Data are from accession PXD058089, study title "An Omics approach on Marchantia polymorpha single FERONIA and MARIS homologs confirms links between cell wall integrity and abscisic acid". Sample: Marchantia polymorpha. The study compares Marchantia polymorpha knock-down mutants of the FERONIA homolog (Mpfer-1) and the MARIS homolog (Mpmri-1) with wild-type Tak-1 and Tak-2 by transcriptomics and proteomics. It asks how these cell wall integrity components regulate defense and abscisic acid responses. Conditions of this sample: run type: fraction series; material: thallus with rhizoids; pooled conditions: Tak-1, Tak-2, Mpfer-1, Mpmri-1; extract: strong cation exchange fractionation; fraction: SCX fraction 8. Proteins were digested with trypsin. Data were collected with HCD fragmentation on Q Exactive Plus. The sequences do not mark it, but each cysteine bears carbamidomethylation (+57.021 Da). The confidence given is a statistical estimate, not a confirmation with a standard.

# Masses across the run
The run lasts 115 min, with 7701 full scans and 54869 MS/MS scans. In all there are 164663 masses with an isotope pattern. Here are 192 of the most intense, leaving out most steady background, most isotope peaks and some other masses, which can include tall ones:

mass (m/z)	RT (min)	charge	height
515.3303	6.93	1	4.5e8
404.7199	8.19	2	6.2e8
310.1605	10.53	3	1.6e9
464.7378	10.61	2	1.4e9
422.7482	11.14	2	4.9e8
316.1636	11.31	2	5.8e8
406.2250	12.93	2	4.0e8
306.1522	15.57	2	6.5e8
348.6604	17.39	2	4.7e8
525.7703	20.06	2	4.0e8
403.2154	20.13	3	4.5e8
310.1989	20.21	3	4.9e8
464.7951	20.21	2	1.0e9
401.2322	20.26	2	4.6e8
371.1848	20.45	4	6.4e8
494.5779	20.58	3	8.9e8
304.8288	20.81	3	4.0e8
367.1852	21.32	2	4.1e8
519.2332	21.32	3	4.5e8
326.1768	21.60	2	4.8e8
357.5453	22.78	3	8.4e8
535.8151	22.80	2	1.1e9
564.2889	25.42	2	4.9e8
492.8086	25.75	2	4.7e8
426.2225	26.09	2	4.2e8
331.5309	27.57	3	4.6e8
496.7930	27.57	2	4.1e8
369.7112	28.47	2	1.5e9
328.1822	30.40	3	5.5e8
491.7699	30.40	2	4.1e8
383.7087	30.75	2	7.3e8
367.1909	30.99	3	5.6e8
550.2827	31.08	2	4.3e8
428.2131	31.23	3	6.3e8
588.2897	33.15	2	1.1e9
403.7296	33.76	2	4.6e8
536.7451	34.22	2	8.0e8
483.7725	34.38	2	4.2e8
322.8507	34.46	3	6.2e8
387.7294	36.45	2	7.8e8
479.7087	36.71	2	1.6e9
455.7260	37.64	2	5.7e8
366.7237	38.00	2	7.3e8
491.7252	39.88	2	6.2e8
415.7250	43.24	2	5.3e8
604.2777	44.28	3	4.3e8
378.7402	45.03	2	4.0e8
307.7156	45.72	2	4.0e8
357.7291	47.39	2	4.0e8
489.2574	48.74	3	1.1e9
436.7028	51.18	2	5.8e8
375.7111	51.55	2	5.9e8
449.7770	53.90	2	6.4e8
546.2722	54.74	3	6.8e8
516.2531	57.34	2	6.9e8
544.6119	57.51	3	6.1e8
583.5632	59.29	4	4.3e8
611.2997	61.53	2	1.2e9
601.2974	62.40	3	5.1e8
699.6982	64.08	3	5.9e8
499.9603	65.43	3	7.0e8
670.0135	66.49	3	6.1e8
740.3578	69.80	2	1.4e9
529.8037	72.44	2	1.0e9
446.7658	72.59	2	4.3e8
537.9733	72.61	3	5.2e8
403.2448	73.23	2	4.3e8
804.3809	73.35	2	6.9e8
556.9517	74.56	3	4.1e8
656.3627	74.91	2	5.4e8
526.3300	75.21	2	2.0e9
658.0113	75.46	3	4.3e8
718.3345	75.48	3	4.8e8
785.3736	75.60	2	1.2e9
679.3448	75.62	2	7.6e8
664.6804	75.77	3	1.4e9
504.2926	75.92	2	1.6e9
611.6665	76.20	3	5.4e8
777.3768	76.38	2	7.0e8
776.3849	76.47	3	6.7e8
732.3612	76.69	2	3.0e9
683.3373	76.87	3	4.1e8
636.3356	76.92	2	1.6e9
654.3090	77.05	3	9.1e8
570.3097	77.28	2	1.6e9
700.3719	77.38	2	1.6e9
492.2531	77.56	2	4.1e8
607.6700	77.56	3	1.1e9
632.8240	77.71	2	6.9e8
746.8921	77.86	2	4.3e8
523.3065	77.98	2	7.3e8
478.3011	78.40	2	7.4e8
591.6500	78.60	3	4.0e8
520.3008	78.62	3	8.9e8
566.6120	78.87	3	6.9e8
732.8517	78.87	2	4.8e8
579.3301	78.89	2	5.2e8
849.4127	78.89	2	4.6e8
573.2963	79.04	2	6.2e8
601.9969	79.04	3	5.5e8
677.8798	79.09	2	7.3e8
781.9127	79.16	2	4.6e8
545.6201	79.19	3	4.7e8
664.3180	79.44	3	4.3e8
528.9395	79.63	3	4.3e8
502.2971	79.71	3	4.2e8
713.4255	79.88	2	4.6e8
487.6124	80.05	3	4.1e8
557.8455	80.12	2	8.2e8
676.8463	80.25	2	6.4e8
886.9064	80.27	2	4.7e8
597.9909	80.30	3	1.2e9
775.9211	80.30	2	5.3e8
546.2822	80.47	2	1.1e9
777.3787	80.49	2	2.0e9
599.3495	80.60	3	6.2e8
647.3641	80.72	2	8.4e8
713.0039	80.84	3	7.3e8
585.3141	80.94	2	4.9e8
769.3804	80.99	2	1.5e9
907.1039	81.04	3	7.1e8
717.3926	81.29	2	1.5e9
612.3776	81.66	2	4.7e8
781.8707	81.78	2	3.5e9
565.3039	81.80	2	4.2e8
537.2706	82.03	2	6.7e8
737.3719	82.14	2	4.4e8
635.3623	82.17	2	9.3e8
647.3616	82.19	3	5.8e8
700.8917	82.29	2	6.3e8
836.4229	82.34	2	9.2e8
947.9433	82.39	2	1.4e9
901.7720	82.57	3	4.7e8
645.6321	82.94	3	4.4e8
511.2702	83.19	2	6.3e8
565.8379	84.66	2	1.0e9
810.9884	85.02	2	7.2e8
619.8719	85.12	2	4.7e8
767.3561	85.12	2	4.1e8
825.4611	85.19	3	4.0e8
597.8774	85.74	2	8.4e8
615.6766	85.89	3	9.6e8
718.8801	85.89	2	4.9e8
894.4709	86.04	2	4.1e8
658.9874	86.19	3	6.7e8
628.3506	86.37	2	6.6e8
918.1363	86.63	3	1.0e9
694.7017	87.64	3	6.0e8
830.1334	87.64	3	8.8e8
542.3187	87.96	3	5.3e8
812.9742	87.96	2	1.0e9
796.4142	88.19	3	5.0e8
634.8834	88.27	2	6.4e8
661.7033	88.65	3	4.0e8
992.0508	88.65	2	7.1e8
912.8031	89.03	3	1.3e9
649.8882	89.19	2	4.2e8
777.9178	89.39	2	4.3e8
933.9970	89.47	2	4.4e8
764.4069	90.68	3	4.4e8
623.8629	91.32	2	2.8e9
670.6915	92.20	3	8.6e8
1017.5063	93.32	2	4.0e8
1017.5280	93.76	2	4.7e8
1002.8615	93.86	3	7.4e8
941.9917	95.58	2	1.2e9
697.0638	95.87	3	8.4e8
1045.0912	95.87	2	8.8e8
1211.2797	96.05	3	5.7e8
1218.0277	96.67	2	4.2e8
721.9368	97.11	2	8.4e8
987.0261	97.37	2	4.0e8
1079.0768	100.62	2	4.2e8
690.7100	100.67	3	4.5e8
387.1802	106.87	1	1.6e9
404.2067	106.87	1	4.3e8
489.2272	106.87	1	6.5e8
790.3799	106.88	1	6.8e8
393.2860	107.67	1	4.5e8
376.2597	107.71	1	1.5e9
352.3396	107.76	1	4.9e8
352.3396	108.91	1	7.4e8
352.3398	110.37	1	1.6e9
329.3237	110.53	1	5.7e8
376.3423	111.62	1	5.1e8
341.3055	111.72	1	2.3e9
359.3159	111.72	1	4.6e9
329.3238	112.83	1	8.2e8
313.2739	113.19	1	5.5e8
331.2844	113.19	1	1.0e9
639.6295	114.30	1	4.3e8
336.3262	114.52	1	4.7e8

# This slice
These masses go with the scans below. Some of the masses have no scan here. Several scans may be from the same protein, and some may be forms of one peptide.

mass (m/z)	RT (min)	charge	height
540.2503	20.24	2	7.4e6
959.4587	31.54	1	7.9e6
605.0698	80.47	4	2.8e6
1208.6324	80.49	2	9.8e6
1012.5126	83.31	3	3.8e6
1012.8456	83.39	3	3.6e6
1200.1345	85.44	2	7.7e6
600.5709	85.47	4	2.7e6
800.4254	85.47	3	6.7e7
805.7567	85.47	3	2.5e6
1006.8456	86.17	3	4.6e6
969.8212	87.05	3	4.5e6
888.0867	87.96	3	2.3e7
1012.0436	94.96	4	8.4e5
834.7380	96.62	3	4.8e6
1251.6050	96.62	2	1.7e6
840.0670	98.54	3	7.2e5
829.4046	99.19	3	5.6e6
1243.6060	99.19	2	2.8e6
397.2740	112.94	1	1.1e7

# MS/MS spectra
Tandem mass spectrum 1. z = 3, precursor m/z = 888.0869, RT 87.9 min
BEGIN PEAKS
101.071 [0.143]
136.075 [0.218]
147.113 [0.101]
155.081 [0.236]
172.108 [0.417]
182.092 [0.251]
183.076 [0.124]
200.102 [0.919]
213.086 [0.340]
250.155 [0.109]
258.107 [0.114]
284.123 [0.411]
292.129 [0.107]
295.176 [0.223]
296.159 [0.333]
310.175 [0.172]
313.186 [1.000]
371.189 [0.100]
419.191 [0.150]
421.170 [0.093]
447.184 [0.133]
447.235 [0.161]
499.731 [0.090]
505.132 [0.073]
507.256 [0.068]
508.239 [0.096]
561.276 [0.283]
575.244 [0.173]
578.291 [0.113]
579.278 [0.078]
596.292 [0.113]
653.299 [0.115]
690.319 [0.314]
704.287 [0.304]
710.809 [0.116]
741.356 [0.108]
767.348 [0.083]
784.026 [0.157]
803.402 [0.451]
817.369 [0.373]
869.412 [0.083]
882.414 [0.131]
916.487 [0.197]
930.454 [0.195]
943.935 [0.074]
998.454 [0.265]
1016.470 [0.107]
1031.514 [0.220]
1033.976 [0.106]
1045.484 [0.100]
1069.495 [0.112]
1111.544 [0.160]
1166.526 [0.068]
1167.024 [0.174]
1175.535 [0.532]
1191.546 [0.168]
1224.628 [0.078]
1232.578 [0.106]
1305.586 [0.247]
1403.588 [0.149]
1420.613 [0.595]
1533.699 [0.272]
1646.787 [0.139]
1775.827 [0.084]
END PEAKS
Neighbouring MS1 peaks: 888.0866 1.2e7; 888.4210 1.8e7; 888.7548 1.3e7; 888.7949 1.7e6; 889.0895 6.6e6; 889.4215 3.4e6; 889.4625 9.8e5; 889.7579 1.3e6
ID: QALPDAYQELIDNCDILENHYK
Match probability: 99%
Not ruled out: none
From: pyruvate, phosphate dikinase (AXG93_4273s1040, A0A176VEY9)
Peak assignments: 313.186 is b3+, 200.102 is b2+, 1420.613 is y11+, 1175.535 is y19++, 803.402 is y6+, 172.108 is a2+, 284.123 is int PDA, 213.086 is int PD, 296.159 is b3-NH3+, 690.319 is y5+, 704.287 is int PDAYQE, 561.276 is y4+, 1533.699 is y12+, 998.454 is b9-H2O+, 182.092 is b2-H2O+, 1305.586 is y10+, 295.176 is b3-H2O+, 1031.514 is y8+, 136.075 is imm. Y, 916.487 is y7+, 1167.024 is y19-NH3++, 575.244 is int PDAYQ, 310.175 is y2+, 1191.546 is y9+, 447.235 is y3+, 1111.544 is b10-H2O+, 784.026 is y19+++, 1403.588 is y11-NH3+, 101.071 is a1+, 1646.787 is y13+, 447.184 is int PDAY, 882.414 is precursor-NH3+++, 183.076 is b2-NH3+, 710.809 is y11++, 653.299 is y10++, 258.107 is int QE, 578.291 is b6-H2O+, 1069.495 is y17++, 741.356 is b7-H2O+, 292.129 is int YQ, 1016.470 is b9+, 1033.976 is y16++, 147.113 is y1+, 371.189 is int QEL, 508.239 is b5-NH3+, 421.170 is int YQE, 1775.827 is y14+, 767.348 is y12++, 869.412 is b8-H2O+, 1224.628 is b11-H2O+, 579.278 is b6-NH3+, 943.935 is y15-NH3++, 505.132 is int DNCD, 1166.526 is y19-H2O++, 507.256 is b5-H2O+

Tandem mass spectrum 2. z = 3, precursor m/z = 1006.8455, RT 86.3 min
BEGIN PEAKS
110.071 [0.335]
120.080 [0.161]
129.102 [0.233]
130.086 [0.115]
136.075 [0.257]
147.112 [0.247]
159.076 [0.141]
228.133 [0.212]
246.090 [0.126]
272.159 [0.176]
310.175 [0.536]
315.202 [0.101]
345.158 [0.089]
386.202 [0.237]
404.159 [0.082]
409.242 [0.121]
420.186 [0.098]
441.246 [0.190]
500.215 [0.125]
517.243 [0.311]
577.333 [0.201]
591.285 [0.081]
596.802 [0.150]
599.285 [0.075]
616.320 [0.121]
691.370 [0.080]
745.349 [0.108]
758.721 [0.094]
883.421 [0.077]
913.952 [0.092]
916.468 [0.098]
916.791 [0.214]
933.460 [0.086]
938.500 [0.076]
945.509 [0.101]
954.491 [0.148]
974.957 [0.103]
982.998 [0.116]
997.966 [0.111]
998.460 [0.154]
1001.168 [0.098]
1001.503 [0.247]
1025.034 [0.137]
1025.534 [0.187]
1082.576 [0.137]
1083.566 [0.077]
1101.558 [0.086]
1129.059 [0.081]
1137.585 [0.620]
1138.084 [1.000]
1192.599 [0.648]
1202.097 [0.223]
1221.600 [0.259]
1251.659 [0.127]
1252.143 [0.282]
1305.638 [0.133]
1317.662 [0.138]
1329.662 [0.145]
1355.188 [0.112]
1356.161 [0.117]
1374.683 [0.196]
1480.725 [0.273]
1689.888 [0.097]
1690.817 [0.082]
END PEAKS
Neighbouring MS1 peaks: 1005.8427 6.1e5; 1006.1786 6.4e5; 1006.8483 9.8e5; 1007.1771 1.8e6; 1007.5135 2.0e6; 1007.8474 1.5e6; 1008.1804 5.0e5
ID: SAINMVEPQHLDQLLHPQFENPAVYK
Match probability: 99%
Not ruled out: none
From: pyruvate, phosphate dikinase (AXG93_4273s1040, A0A176VEY9)
Peak assignments: 1138.084 is y19++ isotope, 1192.599 is y10+, 1137.585 is y19++, 310.175 is y2+, 110.071 is imm. H, 517.243 is b5+, 1221.600 is b21++, 136.075 is imm. Y, 147.112 is y1+, 1001.503 is precursor-NH3+++ isotope, 386.202 is b4+, 129.102 is y1-H2O+, 1202.097 is y20++, 228.133 is int IN, 577.333 is y5+, 1025.534 is y17++ isotope, 272.159 is b3+, 120.080 is imm. F, 596.802 is y10++, 1329.662 is y11+, 159.076 is b2+, 1025.034 is y17++, 1305.638 is b23++, 1251.659 is y21++, 246.090 is int NM, 500.215 is b5-NH3+, 409.242 is y3+, 616.320 is b6+, 130.086 is y1-NH3+, 1355.188 is b24++, 745.349 is b7+, 1001.168 is precursor-NH3+++, 1689.888 is b15+, 913.952 is b16++, 345.158 is int NMV, 1129.059 is y19-NH3++, 591.285 is int PQHLD, 691.370 is y6+, 599.285 is b6-NH3+

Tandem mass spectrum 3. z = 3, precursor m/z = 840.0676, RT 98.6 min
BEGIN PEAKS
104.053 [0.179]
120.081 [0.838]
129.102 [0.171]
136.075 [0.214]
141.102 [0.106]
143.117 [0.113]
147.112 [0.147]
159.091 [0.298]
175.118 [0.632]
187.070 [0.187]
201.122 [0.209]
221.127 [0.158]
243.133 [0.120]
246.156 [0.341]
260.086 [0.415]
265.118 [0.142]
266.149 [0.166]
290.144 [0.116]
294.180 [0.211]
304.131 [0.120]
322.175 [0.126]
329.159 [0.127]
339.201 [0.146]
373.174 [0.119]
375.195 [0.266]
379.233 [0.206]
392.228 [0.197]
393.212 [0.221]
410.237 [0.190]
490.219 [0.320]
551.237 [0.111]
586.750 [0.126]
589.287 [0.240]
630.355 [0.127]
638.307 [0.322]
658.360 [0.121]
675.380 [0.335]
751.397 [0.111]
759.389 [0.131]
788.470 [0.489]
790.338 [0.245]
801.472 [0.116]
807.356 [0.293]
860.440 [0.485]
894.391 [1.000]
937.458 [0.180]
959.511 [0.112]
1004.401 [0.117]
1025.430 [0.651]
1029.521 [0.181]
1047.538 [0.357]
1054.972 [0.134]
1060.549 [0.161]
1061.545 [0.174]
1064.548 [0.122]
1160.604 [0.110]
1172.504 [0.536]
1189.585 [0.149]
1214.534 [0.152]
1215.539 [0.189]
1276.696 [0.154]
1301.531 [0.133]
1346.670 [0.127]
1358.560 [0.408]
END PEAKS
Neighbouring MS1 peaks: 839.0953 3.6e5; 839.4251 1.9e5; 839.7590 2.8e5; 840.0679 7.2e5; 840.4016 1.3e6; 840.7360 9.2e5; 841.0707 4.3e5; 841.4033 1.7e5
ID: QPLAPPAISGDLGEFMSW(diox)VDEAR
Match probability: 90%
Not ruled out: none
From: pyruvate, phosphate dikinase (AXG93_4273s1040, A0A176VEY9)
Peak assignments: 894.391 is y7+, 120.081 is imm. F, 1025.430 is y8+, 175.118 is y1+, 1172.504 is y9+, 788.470 is b8+, 260.086 is int SGD, 1358.560 is y11+, 1047.538 is b11+, 246.156 is y2+, 675.380 is b7+, 490.219 is y4+, 159.091 is imm. W, 807.356 is y6+, 375.195 is y3+, 790.338 is y6-NH3+, 589.287 is y5+, 393.212 is b4-NH3+, 201.122 is int IS, 379.233 is int PLAP, 392.228 is b4-H2O+, 410.237 is b4+, 187.070 is int GE, 1029.521 is b11-H2O+, 104.053 is imm. M, 266.149 is int APP, 339.201 is b3+, 1054.972 is y19++, 1301.531 is y10+, 1346.670 is b14+, 586.750 is y9++, 322.175 is b3-NH3+, 658.360 is b7-NH3+, 1160.604 is b12+

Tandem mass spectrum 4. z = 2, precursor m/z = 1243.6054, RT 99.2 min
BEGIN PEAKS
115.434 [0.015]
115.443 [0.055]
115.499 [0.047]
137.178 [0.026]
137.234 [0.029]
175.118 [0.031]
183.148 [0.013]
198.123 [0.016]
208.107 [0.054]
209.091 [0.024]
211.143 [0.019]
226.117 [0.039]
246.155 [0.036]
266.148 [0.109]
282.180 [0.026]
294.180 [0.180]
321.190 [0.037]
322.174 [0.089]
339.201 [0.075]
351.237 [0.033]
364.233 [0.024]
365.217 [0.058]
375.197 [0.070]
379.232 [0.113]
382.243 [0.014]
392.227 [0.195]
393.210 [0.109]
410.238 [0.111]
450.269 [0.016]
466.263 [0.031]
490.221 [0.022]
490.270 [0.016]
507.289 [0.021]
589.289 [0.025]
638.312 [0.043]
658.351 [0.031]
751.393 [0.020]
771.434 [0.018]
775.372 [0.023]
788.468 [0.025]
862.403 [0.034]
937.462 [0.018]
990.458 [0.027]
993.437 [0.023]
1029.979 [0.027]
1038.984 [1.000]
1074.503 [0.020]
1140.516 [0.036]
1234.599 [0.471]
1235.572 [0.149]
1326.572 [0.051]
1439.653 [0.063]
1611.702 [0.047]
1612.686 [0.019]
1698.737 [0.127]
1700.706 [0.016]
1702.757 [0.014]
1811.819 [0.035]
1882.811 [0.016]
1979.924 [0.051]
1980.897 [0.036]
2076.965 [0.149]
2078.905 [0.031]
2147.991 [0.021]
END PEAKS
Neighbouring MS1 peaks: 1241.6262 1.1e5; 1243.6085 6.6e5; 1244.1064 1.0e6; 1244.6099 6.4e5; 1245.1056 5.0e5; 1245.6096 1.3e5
Relative to scan 3, the neutral mass is about 31.98 Da lighter. Recurring here: that scan's b3+, b4+, b8+, y1+, y2+, y3+, y4+ and y5+. Moved by the same mass: scan 3's y6+ to 775.372, y7+ to 862.403, y8+ to 993.437, y9+ to 1140.516, y11+ to 1326.572.
ID: QPLAPPAISGDLGEFMSWVDEAR
Match probability: 99%
Not ruled out: none
From: pyruvate, phosphate dikinase (AXG93_4273s1040, A0A176VEY9)
Peak assignments: 1038.984 is y19++, 1234.599 is precursor-H2O++, 392.227 is b4-H2O+, 2076.965 is y19+, 1698.737 is y15+, 379.232 is int PLAP, 410.238 is b4+, 266.148 is int APP, 393.210 is b4-NH3+, 322.174 is b3-NH3+, 339.201 is b3+, 375.197 is y3+, 1439.653 is y12+, 208.107 is b2-H2O+, 1979.924 is y18+, 1326.572 is y11+, 1611.702 is y14+, 226.117 is b2+, 321.190 is b3-H2O+, 1140.516 is y9+, 246.155 is y2+, 1811.819 is y16+, 862.403 is y7+, 658.351 is b7-NH3+, 175.118 is y1+, 466.263 is int PPAIS, 990.458 is y18++, 1029.979 is y19-H2O++, 282.180 is int PLA, 788.468 is b8+, 589.289 is y5+, 209.091 is b2-NH3+, 775.372 is y6+, 993.437 is y8+, 490.221 is y4+, 2147.991 is y20+, 507.289 is b5+, 1074.503 is y20++, 211.143 is int PL, 771.434 is b8-NH3+, 198.123 is a2+, 382.243 is a4+, 183.148 is int PL-CO

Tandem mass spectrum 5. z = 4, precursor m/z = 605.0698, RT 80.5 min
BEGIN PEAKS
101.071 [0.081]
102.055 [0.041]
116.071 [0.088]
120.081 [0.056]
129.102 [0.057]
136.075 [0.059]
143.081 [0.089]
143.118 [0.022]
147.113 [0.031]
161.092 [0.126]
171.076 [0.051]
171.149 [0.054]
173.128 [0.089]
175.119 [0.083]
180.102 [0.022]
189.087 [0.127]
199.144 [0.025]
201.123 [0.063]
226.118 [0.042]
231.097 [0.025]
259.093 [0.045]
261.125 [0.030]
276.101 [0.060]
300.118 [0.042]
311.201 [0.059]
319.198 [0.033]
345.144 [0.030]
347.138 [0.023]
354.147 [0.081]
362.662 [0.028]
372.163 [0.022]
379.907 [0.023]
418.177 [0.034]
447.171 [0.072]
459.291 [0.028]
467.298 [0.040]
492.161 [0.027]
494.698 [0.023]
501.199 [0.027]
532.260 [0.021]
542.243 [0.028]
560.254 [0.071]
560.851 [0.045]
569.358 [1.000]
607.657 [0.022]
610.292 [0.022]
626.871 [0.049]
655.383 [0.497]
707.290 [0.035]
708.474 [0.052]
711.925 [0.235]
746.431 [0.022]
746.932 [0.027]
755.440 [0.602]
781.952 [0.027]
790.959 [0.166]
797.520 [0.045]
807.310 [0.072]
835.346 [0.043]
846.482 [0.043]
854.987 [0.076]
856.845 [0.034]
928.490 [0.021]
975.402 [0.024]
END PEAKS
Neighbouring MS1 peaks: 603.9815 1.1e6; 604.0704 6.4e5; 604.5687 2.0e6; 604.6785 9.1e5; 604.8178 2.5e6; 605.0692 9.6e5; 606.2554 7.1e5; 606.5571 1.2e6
ID: STEEIM(ox)QASLGDPSRPLLLSVR via the M+2 peak
Match probability: 99%
Not ruled out: none
From: pyruvate, phosphate dikinase (AXG93_4273s1040, A0A176VEY9)
Peak assignments: 569.358 is y10++, 755.440 is y14++, 655.383 is y12++, 711.925 is y13++, 790.959 is y15++, 189.087 is b2+, 161.092 is a2+, 173.128 is int SL-CO, 175.119 is y1+, 101.071 is imm. Q, 854.987 is y16++, 447.171 is b4+, 560.254 is b5+, 201.123 is int SL, 276.101 is int M(ox)Q, 171.076 is b2-H2O+, 626.871 is y11++, 259.093 is int EE, 797.520 is y7+, 835.346 is b7+, 846.482 is y16-NH3++, 300.118 is b3-H2O+, 102.055 is imm. E, 707.290 is b6+, 261.125 is int IM(ox), 542.243 is b5-H2O+, 781.952 is y15-H2O++, 746.932 is y14-NH3++, 231.097 is int TE, 975.402 is b9-H2O+, 347.138 is int M(ox)QA, 379.907 is y10+++, 746.431 is y14-H2O++, 532.260 is a5+

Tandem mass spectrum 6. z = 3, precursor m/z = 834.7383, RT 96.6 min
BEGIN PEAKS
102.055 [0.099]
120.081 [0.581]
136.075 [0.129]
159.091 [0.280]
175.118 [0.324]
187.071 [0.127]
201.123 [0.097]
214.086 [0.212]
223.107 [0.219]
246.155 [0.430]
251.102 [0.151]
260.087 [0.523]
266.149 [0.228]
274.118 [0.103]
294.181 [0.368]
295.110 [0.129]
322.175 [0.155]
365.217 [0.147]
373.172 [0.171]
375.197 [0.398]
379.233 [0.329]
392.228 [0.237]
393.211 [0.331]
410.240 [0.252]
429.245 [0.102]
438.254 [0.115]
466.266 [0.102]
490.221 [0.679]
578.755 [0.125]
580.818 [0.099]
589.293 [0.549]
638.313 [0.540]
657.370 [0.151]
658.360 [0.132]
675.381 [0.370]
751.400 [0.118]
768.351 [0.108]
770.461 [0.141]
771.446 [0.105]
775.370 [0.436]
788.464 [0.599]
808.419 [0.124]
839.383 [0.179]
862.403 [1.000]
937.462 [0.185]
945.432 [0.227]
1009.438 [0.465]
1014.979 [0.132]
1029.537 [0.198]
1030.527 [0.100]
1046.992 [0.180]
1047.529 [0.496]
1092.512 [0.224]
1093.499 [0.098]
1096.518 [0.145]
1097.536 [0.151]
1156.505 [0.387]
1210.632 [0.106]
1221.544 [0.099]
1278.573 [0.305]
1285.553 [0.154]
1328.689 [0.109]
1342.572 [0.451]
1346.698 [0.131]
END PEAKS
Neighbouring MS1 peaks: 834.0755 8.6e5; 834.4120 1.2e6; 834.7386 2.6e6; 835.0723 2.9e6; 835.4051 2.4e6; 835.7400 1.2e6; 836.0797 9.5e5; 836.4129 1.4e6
Relative to scan 4, this peptide measures about 16.00 Da heavier. Shared peaks include scan 4's b8+, y1+, y2+, y3+, y4+, y5+, y6+ and y7+. Moved by the same mass, divided by the ion's charge: that scan's y8+ to 1009.438, y9+ to 1156.505, y11+ to 1342.572, y19++ to 1046.992.
ID: QPLAPPAISGDLGEFM(ox)SWVDEAR
Match probability: 99%
Not ruled out: none
From: pyruvate, phosphate dikinase (AXG93_4273s1040, A0A176VEY9)
Peak assignments: 862.403 is y7+, 490.221 is y4+, 788.464 is b8+, 120.081 is imm. F, 589.293 is y5+, 260.087 is int SGD, 1009.438 is y8+, 1342.572 is y11+, 775.370 is y6+, 246.155 is y2+, 375.197 is y3+, 1156.505 is y9+, 675.381 is b7+, 393.211 is b4-NH3+, 379.233 is int PLAP, 175.118 is y1+, 1278.573 is y11-CH4SO+, 159.091 is imm. W, 410.240 is b4+, 392.228 is b4-H2O+, 266.149 is int APP, 1092.512 is y9-CH4SO+, 1029.537 is b11-H2O+, 1046.992 is y19++, 373.172 is int ISGD, 322.175 is b3-NH3+, 1285.553 is y10+, 657.370 is b7-H2O+, 770.461 is b8-H2O+, 658.360 is b7-NH3+, 1014.979 is y19-CH4SO++, 1346.698 is b14+, 295.110 is int FM(ox), 187.071 is int GE, 578.755 is y9++, 1328.689 is b14-H2O+, 274.118 is int SW, 466.266 is int PPAIS, 1030.527 is b11-NH3+, 1221.544 is y10-CH4SO+, 102.055 is imm. E, 201.123 is int IS

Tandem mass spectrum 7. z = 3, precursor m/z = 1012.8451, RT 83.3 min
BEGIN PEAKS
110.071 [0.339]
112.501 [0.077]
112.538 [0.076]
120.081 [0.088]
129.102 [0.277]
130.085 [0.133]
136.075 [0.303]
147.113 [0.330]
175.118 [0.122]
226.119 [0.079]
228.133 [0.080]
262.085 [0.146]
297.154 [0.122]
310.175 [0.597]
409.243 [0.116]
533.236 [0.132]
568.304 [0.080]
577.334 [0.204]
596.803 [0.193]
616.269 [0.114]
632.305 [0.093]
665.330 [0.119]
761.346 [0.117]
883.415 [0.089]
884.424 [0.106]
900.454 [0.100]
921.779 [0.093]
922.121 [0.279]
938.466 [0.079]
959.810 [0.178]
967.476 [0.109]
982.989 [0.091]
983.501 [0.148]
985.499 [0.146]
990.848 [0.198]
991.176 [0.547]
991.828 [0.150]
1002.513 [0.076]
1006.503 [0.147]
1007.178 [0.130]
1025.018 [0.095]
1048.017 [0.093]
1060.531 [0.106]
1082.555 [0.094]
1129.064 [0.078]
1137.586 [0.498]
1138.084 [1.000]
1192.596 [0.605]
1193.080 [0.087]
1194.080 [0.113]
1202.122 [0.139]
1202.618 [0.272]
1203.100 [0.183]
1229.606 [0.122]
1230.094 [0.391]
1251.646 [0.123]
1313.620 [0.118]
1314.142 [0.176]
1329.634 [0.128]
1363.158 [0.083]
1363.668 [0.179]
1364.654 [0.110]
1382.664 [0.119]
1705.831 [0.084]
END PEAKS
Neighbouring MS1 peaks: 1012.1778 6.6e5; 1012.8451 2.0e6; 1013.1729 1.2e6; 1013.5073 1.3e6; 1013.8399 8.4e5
ID: SAINM(ox)VEPQHLDQLLHPQFENPAVYK via the M+2 peak
Match probability: 90%
Not ruled out: none
From: pyruvate, phosphate dikinase (AXG93_4273s1040, A0A176VEY9)
Peak assignments: 1138.084 is y19++ isotope, 1192.596 is y10+, 310.175 is y2+, 1137.586 is y19++, 110.071 is imm. H, 147.113 is y1+, 136.075 is imm. Y, 129.102 is y1-H2O+, 1202.618 is y20++ isotope, 577.334 is y5+, 596.803 is y10++, 1363.668 is b24++ isotope, 1006.503 is precursor-NH3+++, 262.085 is int NM(ox), 1202.122 is y20++, 130.085 is y1-NH3+, 533.236 is b5+, 1329.634 is y11+, 1251.646 is y21++, 1229.606 is b21++, 665.330 is y11++, 1313.620 is b23++, 761.346 is b7+, 409.243 is y3+, 616.269 is int PQFEN, 967.476 is y8+, 1025.018 is y17++, 632.305 is b6+, 120.081 is imm. F, 1193.080 is y20-H2O++, 1705.831 is b15+, 1363.158 is b24++, 228.133 is int IN, 568.304 is b6-CH4SO+, 226.119 is int PQ, 1129.064 is y19-NH3++

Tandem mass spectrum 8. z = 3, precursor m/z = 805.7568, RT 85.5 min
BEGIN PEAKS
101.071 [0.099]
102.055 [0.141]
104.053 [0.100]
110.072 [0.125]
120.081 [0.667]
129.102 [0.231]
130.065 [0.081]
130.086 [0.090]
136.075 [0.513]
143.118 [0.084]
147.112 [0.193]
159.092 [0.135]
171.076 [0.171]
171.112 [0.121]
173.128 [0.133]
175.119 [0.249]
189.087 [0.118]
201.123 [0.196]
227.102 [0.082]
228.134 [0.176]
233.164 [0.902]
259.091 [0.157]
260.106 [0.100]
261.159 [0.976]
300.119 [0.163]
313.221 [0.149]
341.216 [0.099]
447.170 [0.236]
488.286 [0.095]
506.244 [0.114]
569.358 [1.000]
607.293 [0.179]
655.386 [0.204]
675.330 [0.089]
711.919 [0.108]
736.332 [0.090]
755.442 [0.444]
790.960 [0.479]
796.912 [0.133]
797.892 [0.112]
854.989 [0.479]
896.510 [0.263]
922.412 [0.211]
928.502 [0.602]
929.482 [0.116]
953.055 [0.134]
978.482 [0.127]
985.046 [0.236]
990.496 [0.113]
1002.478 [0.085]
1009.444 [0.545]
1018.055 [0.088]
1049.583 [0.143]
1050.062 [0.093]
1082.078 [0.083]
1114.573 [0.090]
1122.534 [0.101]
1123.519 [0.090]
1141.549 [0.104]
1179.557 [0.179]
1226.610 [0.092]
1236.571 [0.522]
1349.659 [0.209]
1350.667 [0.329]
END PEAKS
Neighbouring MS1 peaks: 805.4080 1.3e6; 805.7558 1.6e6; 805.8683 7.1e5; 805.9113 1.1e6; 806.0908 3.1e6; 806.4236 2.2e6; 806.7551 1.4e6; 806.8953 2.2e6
ID: STEEIM(ox)QASLGDPSRPLLLSVR
Match probability: 99%
Not ruled out: none
From: pyruvate, phosphate dikinase (AXG93_4273s1040, A0A176VEY9)
Peak assignments: 569.358 is y10++, 928.502 is y17++, 854.989 is y16++, 790.960 is y15++, 755.442 is y14++, 896.510 is y17-CH4SO++, 175.119 is y1+, 447.170 is b4+, 985.046 is y18++, 655.386 is y12++, 171.076 is b2-H2O+, 300.119 is b3-H2O+, 1049.583 is y19++, 102.055 is imm. E, 189.087 is b2+, 711.919 is y13++, 104.053 is imm. M, 101.071 is imm. Q
Probable second peptide in the scan: LFIGGISWETTEEK (2+, m/z 805.41): 147.112 is y1+, 261.159 is b2+, 488.286 is b5+, 506.244 is y4+, 607.293 is y5+, 736.332 is y6+, 922.412 is y7+, 1009.444 is y8+, 1122.534 is y9+, 1179.557 is y10+, 1236.571 is y11+, 1349.659 is y12+

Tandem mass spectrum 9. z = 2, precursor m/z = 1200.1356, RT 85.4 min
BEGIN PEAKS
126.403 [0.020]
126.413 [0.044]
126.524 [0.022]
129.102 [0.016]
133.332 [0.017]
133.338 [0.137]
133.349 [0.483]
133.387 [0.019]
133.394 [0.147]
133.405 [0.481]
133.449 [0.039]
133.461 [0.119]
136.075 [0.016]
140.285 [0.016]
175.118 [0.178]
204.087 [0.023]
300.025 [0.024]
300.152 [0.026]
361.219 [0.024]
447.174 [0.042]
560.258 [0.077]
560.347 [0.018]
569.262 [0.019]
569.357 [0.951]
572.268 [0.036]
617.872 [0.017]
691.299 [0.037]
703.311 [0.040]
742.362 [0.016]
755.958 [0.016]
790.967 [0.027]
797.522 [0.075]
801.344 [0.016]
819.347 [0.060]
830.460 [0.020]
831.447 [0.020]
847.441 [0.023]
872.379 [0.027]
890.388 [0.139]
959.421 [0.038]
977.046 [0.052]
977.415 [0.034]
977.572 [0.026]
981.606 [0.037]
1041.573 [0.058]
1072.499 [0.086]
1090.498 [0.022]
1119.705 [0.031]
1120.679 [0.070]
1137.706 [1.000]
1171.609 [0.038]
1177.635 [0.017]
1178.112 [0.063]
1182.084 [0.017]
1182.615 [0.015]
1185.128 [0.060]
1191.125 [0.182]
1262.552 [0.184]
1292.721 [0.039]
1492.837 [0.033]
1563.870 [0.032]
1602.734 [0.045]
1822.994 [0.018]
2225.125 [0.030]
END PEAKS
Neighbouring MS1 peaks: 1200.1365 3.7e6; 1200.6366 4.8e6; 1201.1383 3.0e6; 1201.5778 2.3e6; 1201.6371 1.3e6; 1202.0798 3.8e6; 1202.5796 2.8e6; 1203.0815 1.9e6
Compared with scan 8, this peptide measures about 15.99 Da lighter. Recurring here: that scan's b4+, y1+ and y15++. Moved by the same mass, divided by the ion's charge: that scan's y18++ to 977.046, y19++ to 1041.573.
ID: STEEIMQASLGDPSRPLLLSVR
Match probability: 99%
Not ruled out: none
From: pyruvate, phosphate dikinase (AXG93_4273s1040, A0A176VEY9)
Peak assignments: 1137.706 is y10+, 1262.552 is b12+, 1191.125 is precursor-H2O++, 175.118 is y1+, 890.388 is b8+, 1072.499 is b10-H2O+, 560.258 is b5+, 797.522 is y7+, 1120.679 is y10-NH3+, 819.347 is b7+, 1041.573 is y19++, 977.046 is y18++, 1602.734 is b15+, 447.174 is b4+, 1292.721 is y12-NH3+, 959.421 is b9-H2O+, 691.299 is b6+, 977.415 is b9+, 1492.837 is y14-NH3+, 1563.870 is y15-NH3+, 1119.705 is y10-H2O+, 2225.125 is b21+, 790.967 is y15++, 872.379 is b8-H2O+, 361.219 is y3+, 1090.498 is b10+, 1822.994 is y17-NH3+, 617.872 is y11-H2O++, 801.344 is b7-H2O+

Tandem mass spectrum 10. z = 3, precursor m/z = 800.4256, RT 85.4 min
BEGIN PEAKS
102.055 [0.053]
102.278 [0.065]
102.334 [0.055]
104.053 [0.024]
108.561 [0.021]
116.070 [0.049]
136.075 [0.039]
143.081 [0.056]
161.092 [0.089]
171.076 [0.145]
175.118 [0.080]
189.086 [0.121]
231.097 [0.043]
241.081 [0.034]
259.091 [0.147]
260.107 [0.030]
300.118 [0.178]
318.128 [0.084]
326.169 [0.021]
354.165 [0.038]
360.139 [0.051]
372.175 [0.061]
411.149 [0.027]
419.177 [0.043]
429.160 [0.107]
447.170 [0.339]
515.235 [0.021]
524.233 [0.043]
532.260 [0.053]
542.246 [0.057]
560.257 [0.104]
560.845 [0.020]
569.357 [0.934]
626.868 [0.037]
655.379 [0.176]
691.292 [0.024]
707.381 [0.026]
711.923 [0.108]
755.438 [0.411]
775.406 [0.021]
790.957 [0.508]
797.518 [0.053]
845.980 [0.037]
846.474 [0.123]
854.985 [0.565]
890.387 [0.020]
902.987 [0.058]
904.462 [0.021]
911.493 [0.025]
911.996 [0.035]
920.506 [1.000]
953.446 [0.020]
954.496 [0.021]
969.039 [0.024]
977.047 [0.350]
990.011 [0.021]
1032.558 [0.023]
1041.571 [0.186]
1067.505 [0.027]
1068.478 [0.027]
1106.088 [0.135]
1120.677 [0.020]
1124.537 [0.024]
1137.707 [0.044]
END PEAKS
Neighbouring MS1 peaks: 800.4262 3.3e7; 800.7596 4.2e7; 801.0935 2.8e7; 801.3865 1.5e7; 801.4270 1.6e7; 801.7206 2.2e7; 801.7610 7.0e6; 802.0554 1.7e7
Same neutral mass as scan 9, at another charge and at about the same time. Recurring here: that scan's b6+, b8+, y1+, y7+, y10+, y15++, y18++ and y19++.
ID: STEEIMQASLGDPSRPLLLSVR
Match probability: 99%
Not ruled out: none
From: pyruvate, phosphate dikinase (AXG93_4273s1040, A0A176VEY9)
Peak assignments: 920.506 is y17++, 569.357 is y10++, 854.985 is y16++, 790.957 is y15++, 755.438 is y14++, 977.047 is y18++, 447.170 is b4+, 1041.571 is y19++, 300.118 is b3-H2O+, 655.379 is y12++, 259.091 is int EE, 171.076 is b2-H2O+, 1106.088 is y20++, 846.474 is y16-NH3++, 189.086 is b2+, 711.923 is y13++, 429.160 is b4-H2O+, 560.257 is b5+, 161.092 is a2+, 318.128 is b3+, 175.118 is y1+, 372.175 is int EEI, 542.246 is b5-H2O+, 102.055 is imm. E, 797.518 is y7+, 532.260 is a5+, 360.139 is int TEE, 1137.707 is y10+, 231.097 is int TE, 419.177 is a4+, 354.165 is int EEI-H2O, 845.980 is y16-H2O++, 626.868 is y11++, 911.996 is y17-NH3++, 241.081 is int EE-H2O, 260.107 is int MQ, 911.493 is y17-H2O++, 691.292 is b6+, 104.053 is imm. M, 1032.558 is y19-H2O++, 560.845 is y10-NH3++, 1120.677 is y10-NH3+, 890.387 is b8+

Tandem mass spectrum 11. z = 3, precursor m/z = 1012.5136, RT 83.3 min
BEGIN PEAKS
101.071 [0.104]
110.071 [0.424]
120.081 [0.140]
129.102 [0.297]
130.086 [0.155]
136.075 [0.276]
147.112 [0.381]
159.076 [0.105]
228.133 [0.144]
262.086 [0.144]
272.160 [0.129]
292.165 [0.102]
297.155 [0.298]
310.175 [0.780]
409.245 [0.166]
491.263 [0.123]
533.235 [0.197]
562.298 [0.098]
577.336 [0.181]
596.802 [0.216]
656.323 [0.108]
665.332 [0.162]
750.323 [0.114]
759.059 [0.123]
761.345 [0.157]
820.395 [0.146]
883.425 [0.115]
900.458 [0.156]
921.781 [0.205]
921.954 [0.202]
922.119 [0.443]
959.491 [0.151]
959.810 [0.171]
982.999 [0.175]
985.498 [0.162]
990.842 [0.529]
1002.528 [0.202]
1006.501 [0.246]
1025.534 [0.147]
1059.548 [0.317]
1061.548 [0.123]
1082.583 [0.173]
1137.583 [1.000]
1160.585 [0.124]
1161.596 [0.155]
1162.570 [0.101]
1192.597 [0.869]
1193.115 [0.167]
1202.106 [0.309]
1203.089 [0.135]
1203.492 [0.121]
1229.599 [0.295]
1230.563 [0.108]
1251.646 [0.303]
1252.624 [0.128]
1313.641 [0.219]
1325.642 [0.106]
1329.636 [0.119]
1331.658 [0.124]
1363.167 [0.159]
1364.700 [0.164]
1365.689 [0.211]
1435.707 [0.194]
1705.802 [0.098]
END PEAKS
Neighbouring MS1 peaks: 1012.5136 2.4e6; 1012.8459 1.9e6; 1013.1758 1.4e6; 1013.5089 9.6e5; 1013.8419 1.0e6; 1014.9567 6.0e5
ID: SAINM(ox)VEPQHLDQLLHPQFENPAVYK via the M+1 peak
Match probability: 90%
Not ruled out: none
From: pyruvate, phosphate dikinase (AXG93_4273s1040, A0A176VEY9)
Peak assignments: 1137.583 is y19++, 1192.597 is y10+, 310.175 is y2+, 990.842 is precursor-CH4SO+++, 922.119 is y23+++ isotope, 110.071 is imm. H, 147.112 is y1+, 1202.106 is y20++, 1251.646 is y21++, 129.102 is y1-H2O+, 1229.599 is b21++, 136.075 is imm. Y, 1006.501 is precursor-NH3+++, 1313.641 is b23++, 596.802 is y10++, 921.781 is y23+++, 921.954 is b16++, 533.235 is b5+, 1435.707 is b25-H2O++, 577.336 is y5+, 1193.115 is y20-H2O++, 409.245 is y3+, 665.332 is y11++, 1363.167 is b24++, 761.345 is b7+, 130.086 is y1-NH3+, 262.086 is int NM(ox), 228.133 is int IN, 120.081 is imm. F, 272.160 is b3+, 1329.636 is y11+, 656.323 is y11-H2O++, 159.076 is b2+, 101.071 is imm. Q, 292.165 is y2-H2O+

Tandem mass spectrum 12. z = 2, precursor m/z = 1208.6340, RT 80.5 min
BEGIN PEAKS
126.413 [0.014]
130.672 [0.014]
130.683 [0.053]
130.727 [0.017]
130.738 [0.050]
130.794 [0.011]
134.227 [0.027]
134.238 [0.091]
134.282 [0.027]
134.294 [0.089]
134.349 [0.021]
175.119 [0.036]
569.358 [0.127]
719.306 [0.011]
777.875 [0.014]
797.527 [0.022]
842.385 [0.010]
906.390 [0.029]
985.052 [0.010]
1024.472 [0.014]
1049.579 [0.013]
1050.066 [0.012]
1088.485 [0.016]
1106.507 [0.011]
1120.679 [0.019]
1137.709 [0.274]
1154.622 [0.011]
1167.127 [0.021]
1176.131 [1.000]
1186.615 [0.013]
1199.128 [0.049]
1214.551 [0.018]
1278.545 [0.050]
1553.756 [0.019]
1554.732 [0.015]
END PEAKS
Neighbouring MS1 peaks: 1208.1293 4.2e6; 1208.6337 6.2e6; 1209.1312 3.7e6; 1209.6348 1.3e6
ID: STEEIM(ox)QASLGDPSRPLLLSVR via the M+1 peak
Match probability: 90%
Not ruled out: none
From: pyruvate, phosphate dikinase (AXG93_4273s1040, A0A176VEY9)
Peak assignments: 1176.131 is precursor-CH4SO++, 1137.709 is y10+, 1278.545 is b12+, 1199.128 is precursor-H2O++, 175.119 is y1+, 906.390 is b8+, 797.527 is y7+, 1120.679 is y10-NH3+, 1214.551 is b12-CH4SO+, 1088.485 is b10-H2O+, 1049.579 is y19++, 1106.507 is b10+, 985.052 is y18++

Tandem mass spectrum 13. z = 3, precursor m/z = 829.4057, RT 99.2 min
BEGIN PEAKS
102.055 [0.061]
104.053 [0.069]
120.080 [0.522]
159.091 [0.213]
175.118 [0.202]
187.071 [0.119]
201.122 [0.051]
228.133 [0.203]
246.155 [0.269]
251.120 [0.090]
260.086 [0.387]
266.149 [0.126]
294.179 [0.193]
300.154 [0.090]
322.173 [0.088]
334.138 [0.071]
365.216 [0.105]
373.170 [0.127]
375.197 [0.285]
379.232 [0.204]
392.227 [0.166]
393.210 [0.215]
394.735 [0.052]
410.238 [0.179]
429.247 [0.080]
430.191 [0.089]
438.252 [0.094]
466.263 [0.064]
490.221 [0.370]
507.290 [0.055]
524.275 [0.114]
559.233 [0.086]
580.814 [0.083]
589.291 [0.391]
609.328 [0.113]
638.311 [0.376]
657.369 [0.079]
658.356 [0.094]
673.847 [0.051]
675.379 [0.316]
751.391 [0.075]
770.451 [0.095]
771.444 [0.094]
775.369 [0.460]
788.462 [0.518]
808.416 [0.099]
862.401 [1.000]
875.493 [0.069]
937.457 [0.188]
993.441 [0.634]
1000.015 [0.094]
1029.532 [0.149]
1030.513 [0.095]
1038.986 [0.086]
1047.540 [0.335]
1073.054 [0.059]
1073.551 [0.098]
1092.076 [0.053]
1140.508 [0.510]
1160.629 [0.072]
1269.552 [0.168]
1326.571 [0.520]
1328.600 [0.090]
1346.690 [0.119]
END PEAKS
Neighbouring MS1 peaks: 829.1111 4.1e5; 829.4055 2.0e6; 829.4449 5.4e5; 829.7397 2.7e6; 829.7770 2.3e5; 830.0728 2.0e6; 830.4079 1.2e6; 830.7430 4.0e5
Same neutral mass as scan 4, at another charge and at about the same time. Recurring here: that scan's y4+, y5+, y6+, y7+, y8+, y9+, y11+ and y19++.
ID: QPLAPPAISGDLGEFMSWVDEAR
Match probability: 99%
Not ruled out: none
From: pyruvate, phosphate dikinase (AXG93_4273s1040, A0A176VEY9)
Peak assignments: 862.401 is y7+, 993.441 is y8+, 120.080 is imm. F, 1326.571 is y11+, 788.462 is b8+, 1140.508 is y9+, 775.369 is y6+, 589.291 is y5+, 260.086 is int SGD, 490.221 is y4+, 1047.540 is b11+, 675.379 is b7+, 375.197 is y3+, 246.155 is y2+, 393.210 is b4-NH3+, 159.091 is imm. W, 379.232 is int PLAP, 175.118 is y1+, 410.238 is b4+, 1269.552 is y10+, 392.227 is b4-H2O+, 1029.532 is b11-H2O+, 373.170 is int ISGD, 266.149 is int APP, 1346.690 is b14+, 187.071 is int GE, 1030.513 is b11-NH3+, 770.451 is b8-H2O+, 658.356 is b7-NH3+, 300.154 is int LGE, 322.173 is b3-NH3+, 1038.986 is y19++, 657.369 is b7-H2O+, 1160.629 is b12+, 334.138 is int GEF, 104.053 is imm. M, 875.493 is b9+, 466.263 is int PPAIS, 102.055 is imm. E, 507.290 is b5+, 201.122 is int IS

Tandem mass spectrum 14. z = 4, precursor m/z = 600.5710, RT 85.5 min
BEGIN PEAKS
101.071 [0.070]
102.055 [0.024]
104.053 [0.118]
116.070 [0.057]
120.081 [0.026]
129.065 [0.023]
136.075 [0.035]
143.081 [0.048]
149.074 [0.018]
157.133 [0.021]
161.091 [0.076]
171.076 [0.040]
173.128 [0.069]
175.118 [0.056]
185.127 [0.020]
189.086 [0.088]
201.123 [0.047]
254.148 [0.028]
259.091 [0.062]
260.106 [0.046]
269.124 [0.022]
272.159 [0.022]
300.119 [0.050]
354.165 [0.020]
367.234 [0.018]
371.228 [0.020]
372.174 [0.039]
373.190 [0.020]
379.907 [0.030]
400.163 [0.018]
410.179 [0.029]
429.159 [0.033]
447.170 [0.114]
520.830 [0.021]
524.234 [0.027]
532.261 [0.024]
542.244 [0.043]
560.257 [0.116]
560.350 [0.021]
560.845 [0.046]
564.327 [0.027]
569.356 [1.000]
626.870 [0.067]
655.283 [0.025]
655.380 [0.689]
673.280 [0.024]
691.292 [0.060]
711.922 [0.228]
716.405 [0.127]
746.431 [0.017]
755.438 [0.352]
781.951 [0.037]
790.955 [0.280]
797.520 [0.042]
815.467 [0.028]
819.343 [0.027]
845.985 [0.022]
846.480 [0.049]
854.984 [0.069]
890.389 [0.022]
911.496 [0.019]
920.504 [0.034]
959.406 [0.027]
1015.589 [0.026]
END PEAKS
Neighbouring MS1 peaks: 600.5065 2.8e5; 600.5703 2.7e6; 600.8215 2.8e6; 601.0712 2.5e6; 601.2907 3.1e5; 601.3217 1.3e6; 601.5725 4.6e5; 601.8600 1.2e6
The same neutral mass as scan 10, at another charge and at about the same time. Shared peaks include that scan's y10++, y11++, y12++, y13++, y14++, y15++, y16++ and y17++.
ID: STEEIMQASLGDPSRPLLLSVR
Match probability: 99%
Not ruled out: none
From: pyruvate, phosphate dikinase (AXG93_4273s1040, A0A176VEY9)
Peak assignments: 569.356 is y10++, 655.380 is y12++, 755.438 is y14++, 790.955 is y15++, 711.922 is y13++, 104.053 is imm. M, 560.257 is b5+, 447.170 is b4+, 189.086 is b2+, 161.091 is a2+, 101.071 is imm. Q, 173.128 is int SL-CO, 854.984 is y16++, 626.870 is y11++, 259.091 is int EE, 691.292 is b6+, 175.118 is y1+, 300.119 is b3-H2O+, 201.123 is int SL, 560.845 is y10-NH3++, 260.106 is int MQ, 542.244 is b5-H2O+, 797.520 is y7+, 171.076 is b2-H2O+, 372.174 is int EEI, 781.951 is y15-H2O++, 920.504 is y17++, 429.159 is b4-H2O+, 379.907 is y10+++, 254.148 is int ASL-H2O, 959.406 is b9-H2O+, 673.280 is b6-H2O+, 532.261 is a5+, 102.055 is imm. E, 890.389 is b8+, 845.985 is y16-H2O++, 272.159 is int ASL, 520.830 is y9++, 560.350 is y10-H2O++, 354.165 is int EEI-H2O, 373.190 is int IMQ, 911.496 is y17-H2O++, 746.431 is y14-H2O++

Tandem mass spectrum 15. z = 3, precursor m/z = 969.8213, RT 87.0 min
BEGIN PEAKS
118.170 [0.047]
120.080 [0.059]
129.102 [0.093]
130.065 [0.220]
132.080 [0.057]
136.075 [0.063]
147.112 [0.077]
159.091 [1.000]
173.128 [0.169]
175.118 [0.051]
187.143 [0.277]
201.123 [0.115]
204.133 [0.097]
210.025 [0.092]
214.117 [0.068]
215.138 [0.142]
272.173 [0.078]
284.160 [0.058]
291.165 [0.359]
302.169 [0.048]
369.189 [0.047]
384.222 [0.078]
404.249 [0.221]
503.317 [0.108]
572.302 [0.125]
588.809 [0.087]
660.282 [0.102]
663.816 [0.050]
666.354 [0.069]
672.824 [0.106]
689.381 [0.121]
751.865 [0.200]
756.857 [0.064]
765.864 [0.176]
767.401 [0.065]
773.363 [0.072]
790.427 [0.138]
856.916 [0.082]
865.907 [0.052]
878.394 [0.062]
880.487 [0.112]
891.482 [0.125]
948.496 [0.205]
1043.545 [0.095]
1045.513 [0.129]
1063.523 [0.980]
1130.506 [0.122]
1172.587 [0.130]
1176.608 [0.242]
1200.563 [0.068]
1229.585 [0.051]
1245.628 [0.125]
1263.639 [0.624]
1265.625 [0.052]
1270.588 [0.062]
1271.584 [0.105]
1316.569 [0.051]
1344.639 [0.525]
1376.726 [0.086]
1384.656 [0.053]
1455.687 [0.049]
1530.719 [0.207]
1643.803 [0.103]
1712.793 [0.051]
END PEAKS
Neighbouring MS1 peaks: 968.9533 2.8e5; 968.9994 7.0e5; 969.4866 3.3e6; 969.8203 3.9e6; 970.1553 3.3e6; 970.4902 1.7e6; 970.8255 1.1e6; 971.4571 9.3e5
ID: TLSAGVHTLYEGDWISLN(deam)GTTGEVISGK via the M+1 peak
Match probability: 90%
Not ruled out: none
From: pyruvate, phosphate dikinase (AXG93_4273s1040, A0A176VEY9)
Peak assignments: 159.091 is imm. W, 1063.523 is y11+, 1263.639 is y13+, 1344.639 is b13+, 291.165 is y3+, 187.143 is a2+, 1176.608 is y12+, 404.249 is y4+, 1530.719 is b14+, 948.496 is y10+, 765.864 is b14++, 173.128 is int LS-CO, 215.138 is b2+, 790.427 is y8+, 1172.587 is b11+, 1045.513 is y11-H2O+, 1245.628 is y13-H2O+, 891.482 is y9+, 689.381 is y7+, 201.123 is int LS, 880.487 is b9+, 503.317 is y5+, 672.824 is b13++, 1643.803 is b15+, 204.133 is y2+, 1043.545 is b10+, 129.102 is y1-H2O+, 588.809 is y12++, 1376.726 is y14+, 856.916 is b16-H2O++, 147.112 is y1+, 666.354 is b7+, 767.401 is b8+, 756.857 is b14-H2O++, 136.075 is imm. Y, 284.160 is b3-H2O+, 663.816 is b13-H2O++, 302.169 is b3+

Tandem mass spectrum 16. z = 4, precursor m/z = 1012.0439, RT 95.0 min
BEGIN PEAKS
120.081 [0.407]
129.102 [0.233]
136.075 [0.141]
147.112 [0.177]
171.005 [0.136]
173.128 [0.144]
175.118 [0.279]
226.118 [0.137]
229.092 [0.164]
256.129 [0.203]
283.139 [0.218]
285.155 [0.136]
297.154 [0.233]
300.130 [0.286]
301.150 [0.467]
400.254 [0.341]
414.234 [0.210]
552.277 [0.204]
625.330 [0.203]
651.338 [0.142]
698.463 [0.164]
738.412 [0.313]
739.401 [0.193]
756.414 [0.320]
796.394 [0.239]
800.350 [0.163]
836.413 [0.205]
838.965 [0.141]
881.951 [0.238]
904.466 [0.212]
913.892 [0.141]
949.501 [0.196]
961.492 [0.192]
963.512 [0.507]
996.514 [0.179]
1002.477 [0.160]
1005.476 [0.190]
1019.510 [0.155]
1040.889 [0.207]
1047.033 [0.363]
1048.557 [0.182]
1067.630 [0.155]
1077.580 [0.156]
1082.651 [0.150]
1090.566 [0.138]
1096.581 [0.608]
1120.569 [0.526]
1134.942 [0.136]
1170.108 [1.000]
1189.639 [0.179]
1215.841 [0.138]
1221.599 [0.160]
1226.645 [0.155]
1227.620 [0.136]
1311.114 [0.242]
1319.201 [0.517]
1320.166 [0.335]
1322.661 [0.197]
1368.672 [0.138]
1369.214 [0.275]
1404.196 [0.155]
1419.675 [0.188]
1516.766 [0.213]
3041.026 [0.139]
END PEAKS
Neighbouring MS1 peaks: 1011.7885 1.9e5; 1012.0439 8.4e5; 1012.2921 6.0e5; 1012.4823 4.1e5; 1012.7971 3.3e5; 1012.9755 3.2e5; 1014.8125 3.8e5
ID: NSVIATGLPASPGAAVGQIVFTAEDAEAWHAQGKPTILVR via the M+2 peak
Match probability: 90%
Not ruled out: none
From: pyruvate, phosphate dikinase (AXG93_4273s1040, A0A176VEY9)
Peak assignments: 1170.108 is y21++, 1096.581 is y32+++, 1120.569 is y20++, 1319.201 is y24++, 301.150 is b3+, 120.081 is imm. F, 1047.033 is y19++, 756.414 is b8+, 738.412 is b8-H2O+, 175.118 is y1+, 297.154 is int PGAA, 283.139 is b3-H2O+, 1516.766 is b31++, 414.234 is b4+, 256.129 is int PAS, 625.330 is b7-H2O+, 739.401 is b8-NH3+, 996.514 is y18++, 698.463 is y6+, 1226.645 is y22++, 1082.651 is y10+, 838.965 is y15++, 226.118 is int PGA, 285.155 is int VGQ

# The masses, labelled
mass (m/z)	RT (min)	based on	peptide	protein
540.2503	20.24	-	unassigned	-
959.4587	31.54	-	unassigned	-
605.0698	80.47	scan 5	STEEIM(ox)QASLGDPSRPLLLSVR via the M+2 peak	pyruvate, phosphate dikinase (A0A176VEY9)
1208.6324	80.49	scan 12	STEEIM(ox)QASLGDPSRPLLLSVR via the M+1 peak	pyruvate, phosphate dikinase (A0A176VEY9)
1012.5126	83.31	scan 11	SAINM(ox)VEPQHLDQLLHPQFENPAVYK via the M+1 peak	pyruvate, phosphate dikinase (A0A176VEY9)
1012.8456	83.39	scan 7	SAINM(ox)VEPQHLDQLLHPQFENPAVYK via the M+2 peak	pyruvate, phosphate dikinase (A0A176VEY9)
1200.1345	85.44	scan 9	STEEIMQASLGDPSRPLLLSVR	pyruvate, phosphate dikinase (A0A176VEY9)
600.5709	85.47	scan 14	STEEIMQASLGDPSRPLLLSVR	pyruvate, phosphate dikinase (A0A176VEY9)
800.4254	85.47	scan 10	STEEIMQASLGDPSRPLLLSVR	pyruvate, phosphate dikinase (A0A176VEY9)
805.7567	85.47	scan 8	STEEIM(ox)QASLGDPSRPLLLSVR	pyruvate, phosphate dikinase (A0A176VEY9)
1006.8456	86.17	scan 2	SAINMVEPQHLDQLLHPQFENPAVYK	pyruvate, phosphate dikinase (A0A176VEY9)
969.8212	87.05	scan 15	TLSAGVHTLYEGDWISLN(deam)GTTGEVISGK via the M+1 peak	pyruvate, phosphate dikinase (A0A176VEY9)
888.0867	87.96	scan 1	QALPDAYQELIDNCDILENHYK	pyruvate, phosphate dikinase (A0A176VEY9)
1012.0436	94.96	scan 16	NSVIATGLPASPGAAVGQIVFTAEDAEAWHAQGKPTILVR via the M+2 peak	pyruvate, phosphate dikinase (A0A176VEY9)
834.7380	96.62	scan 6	QPLAPPAISGDLGEFM(ox)SWVDEAR	pyruvate, phosphate dikinase (A0A176VEY9)
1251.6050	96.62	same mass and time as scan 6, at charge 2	QPLAPPAISGDLGEFM(ox)SWVDEAR	pyruvate, phosphate dikinase (A0A176VEY9)
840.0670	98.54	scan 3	QPLAPPAISGDLGEFMSW(diox)VDEAR	pyruvate, phosphate dikinase (A0A176VEY9)
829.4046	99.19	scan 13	QPLAPPAISGDLGEFMSWVDEAR	pyruvate, phosphate dikinase (A0A176VEY9)
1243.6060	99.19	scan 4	QPLAPPAISGDLGEFMSWVDEAR	pyruvate, phosphate dikinase (A0A176VEY9)
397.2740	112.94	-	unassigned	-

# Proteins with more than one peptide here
- Scans 1, 2, 3, 4, 5, 6, 7, 8, 9, 10, 11, 12, 13, 14, 15 and 16: 6 peptides of pyruvate, phosphate dikinase (AXG93_4273s1040, A0A176VEY9). These scans cover residues 289-310, 512-533, 579-644 and 698-748 of its 1090 residues.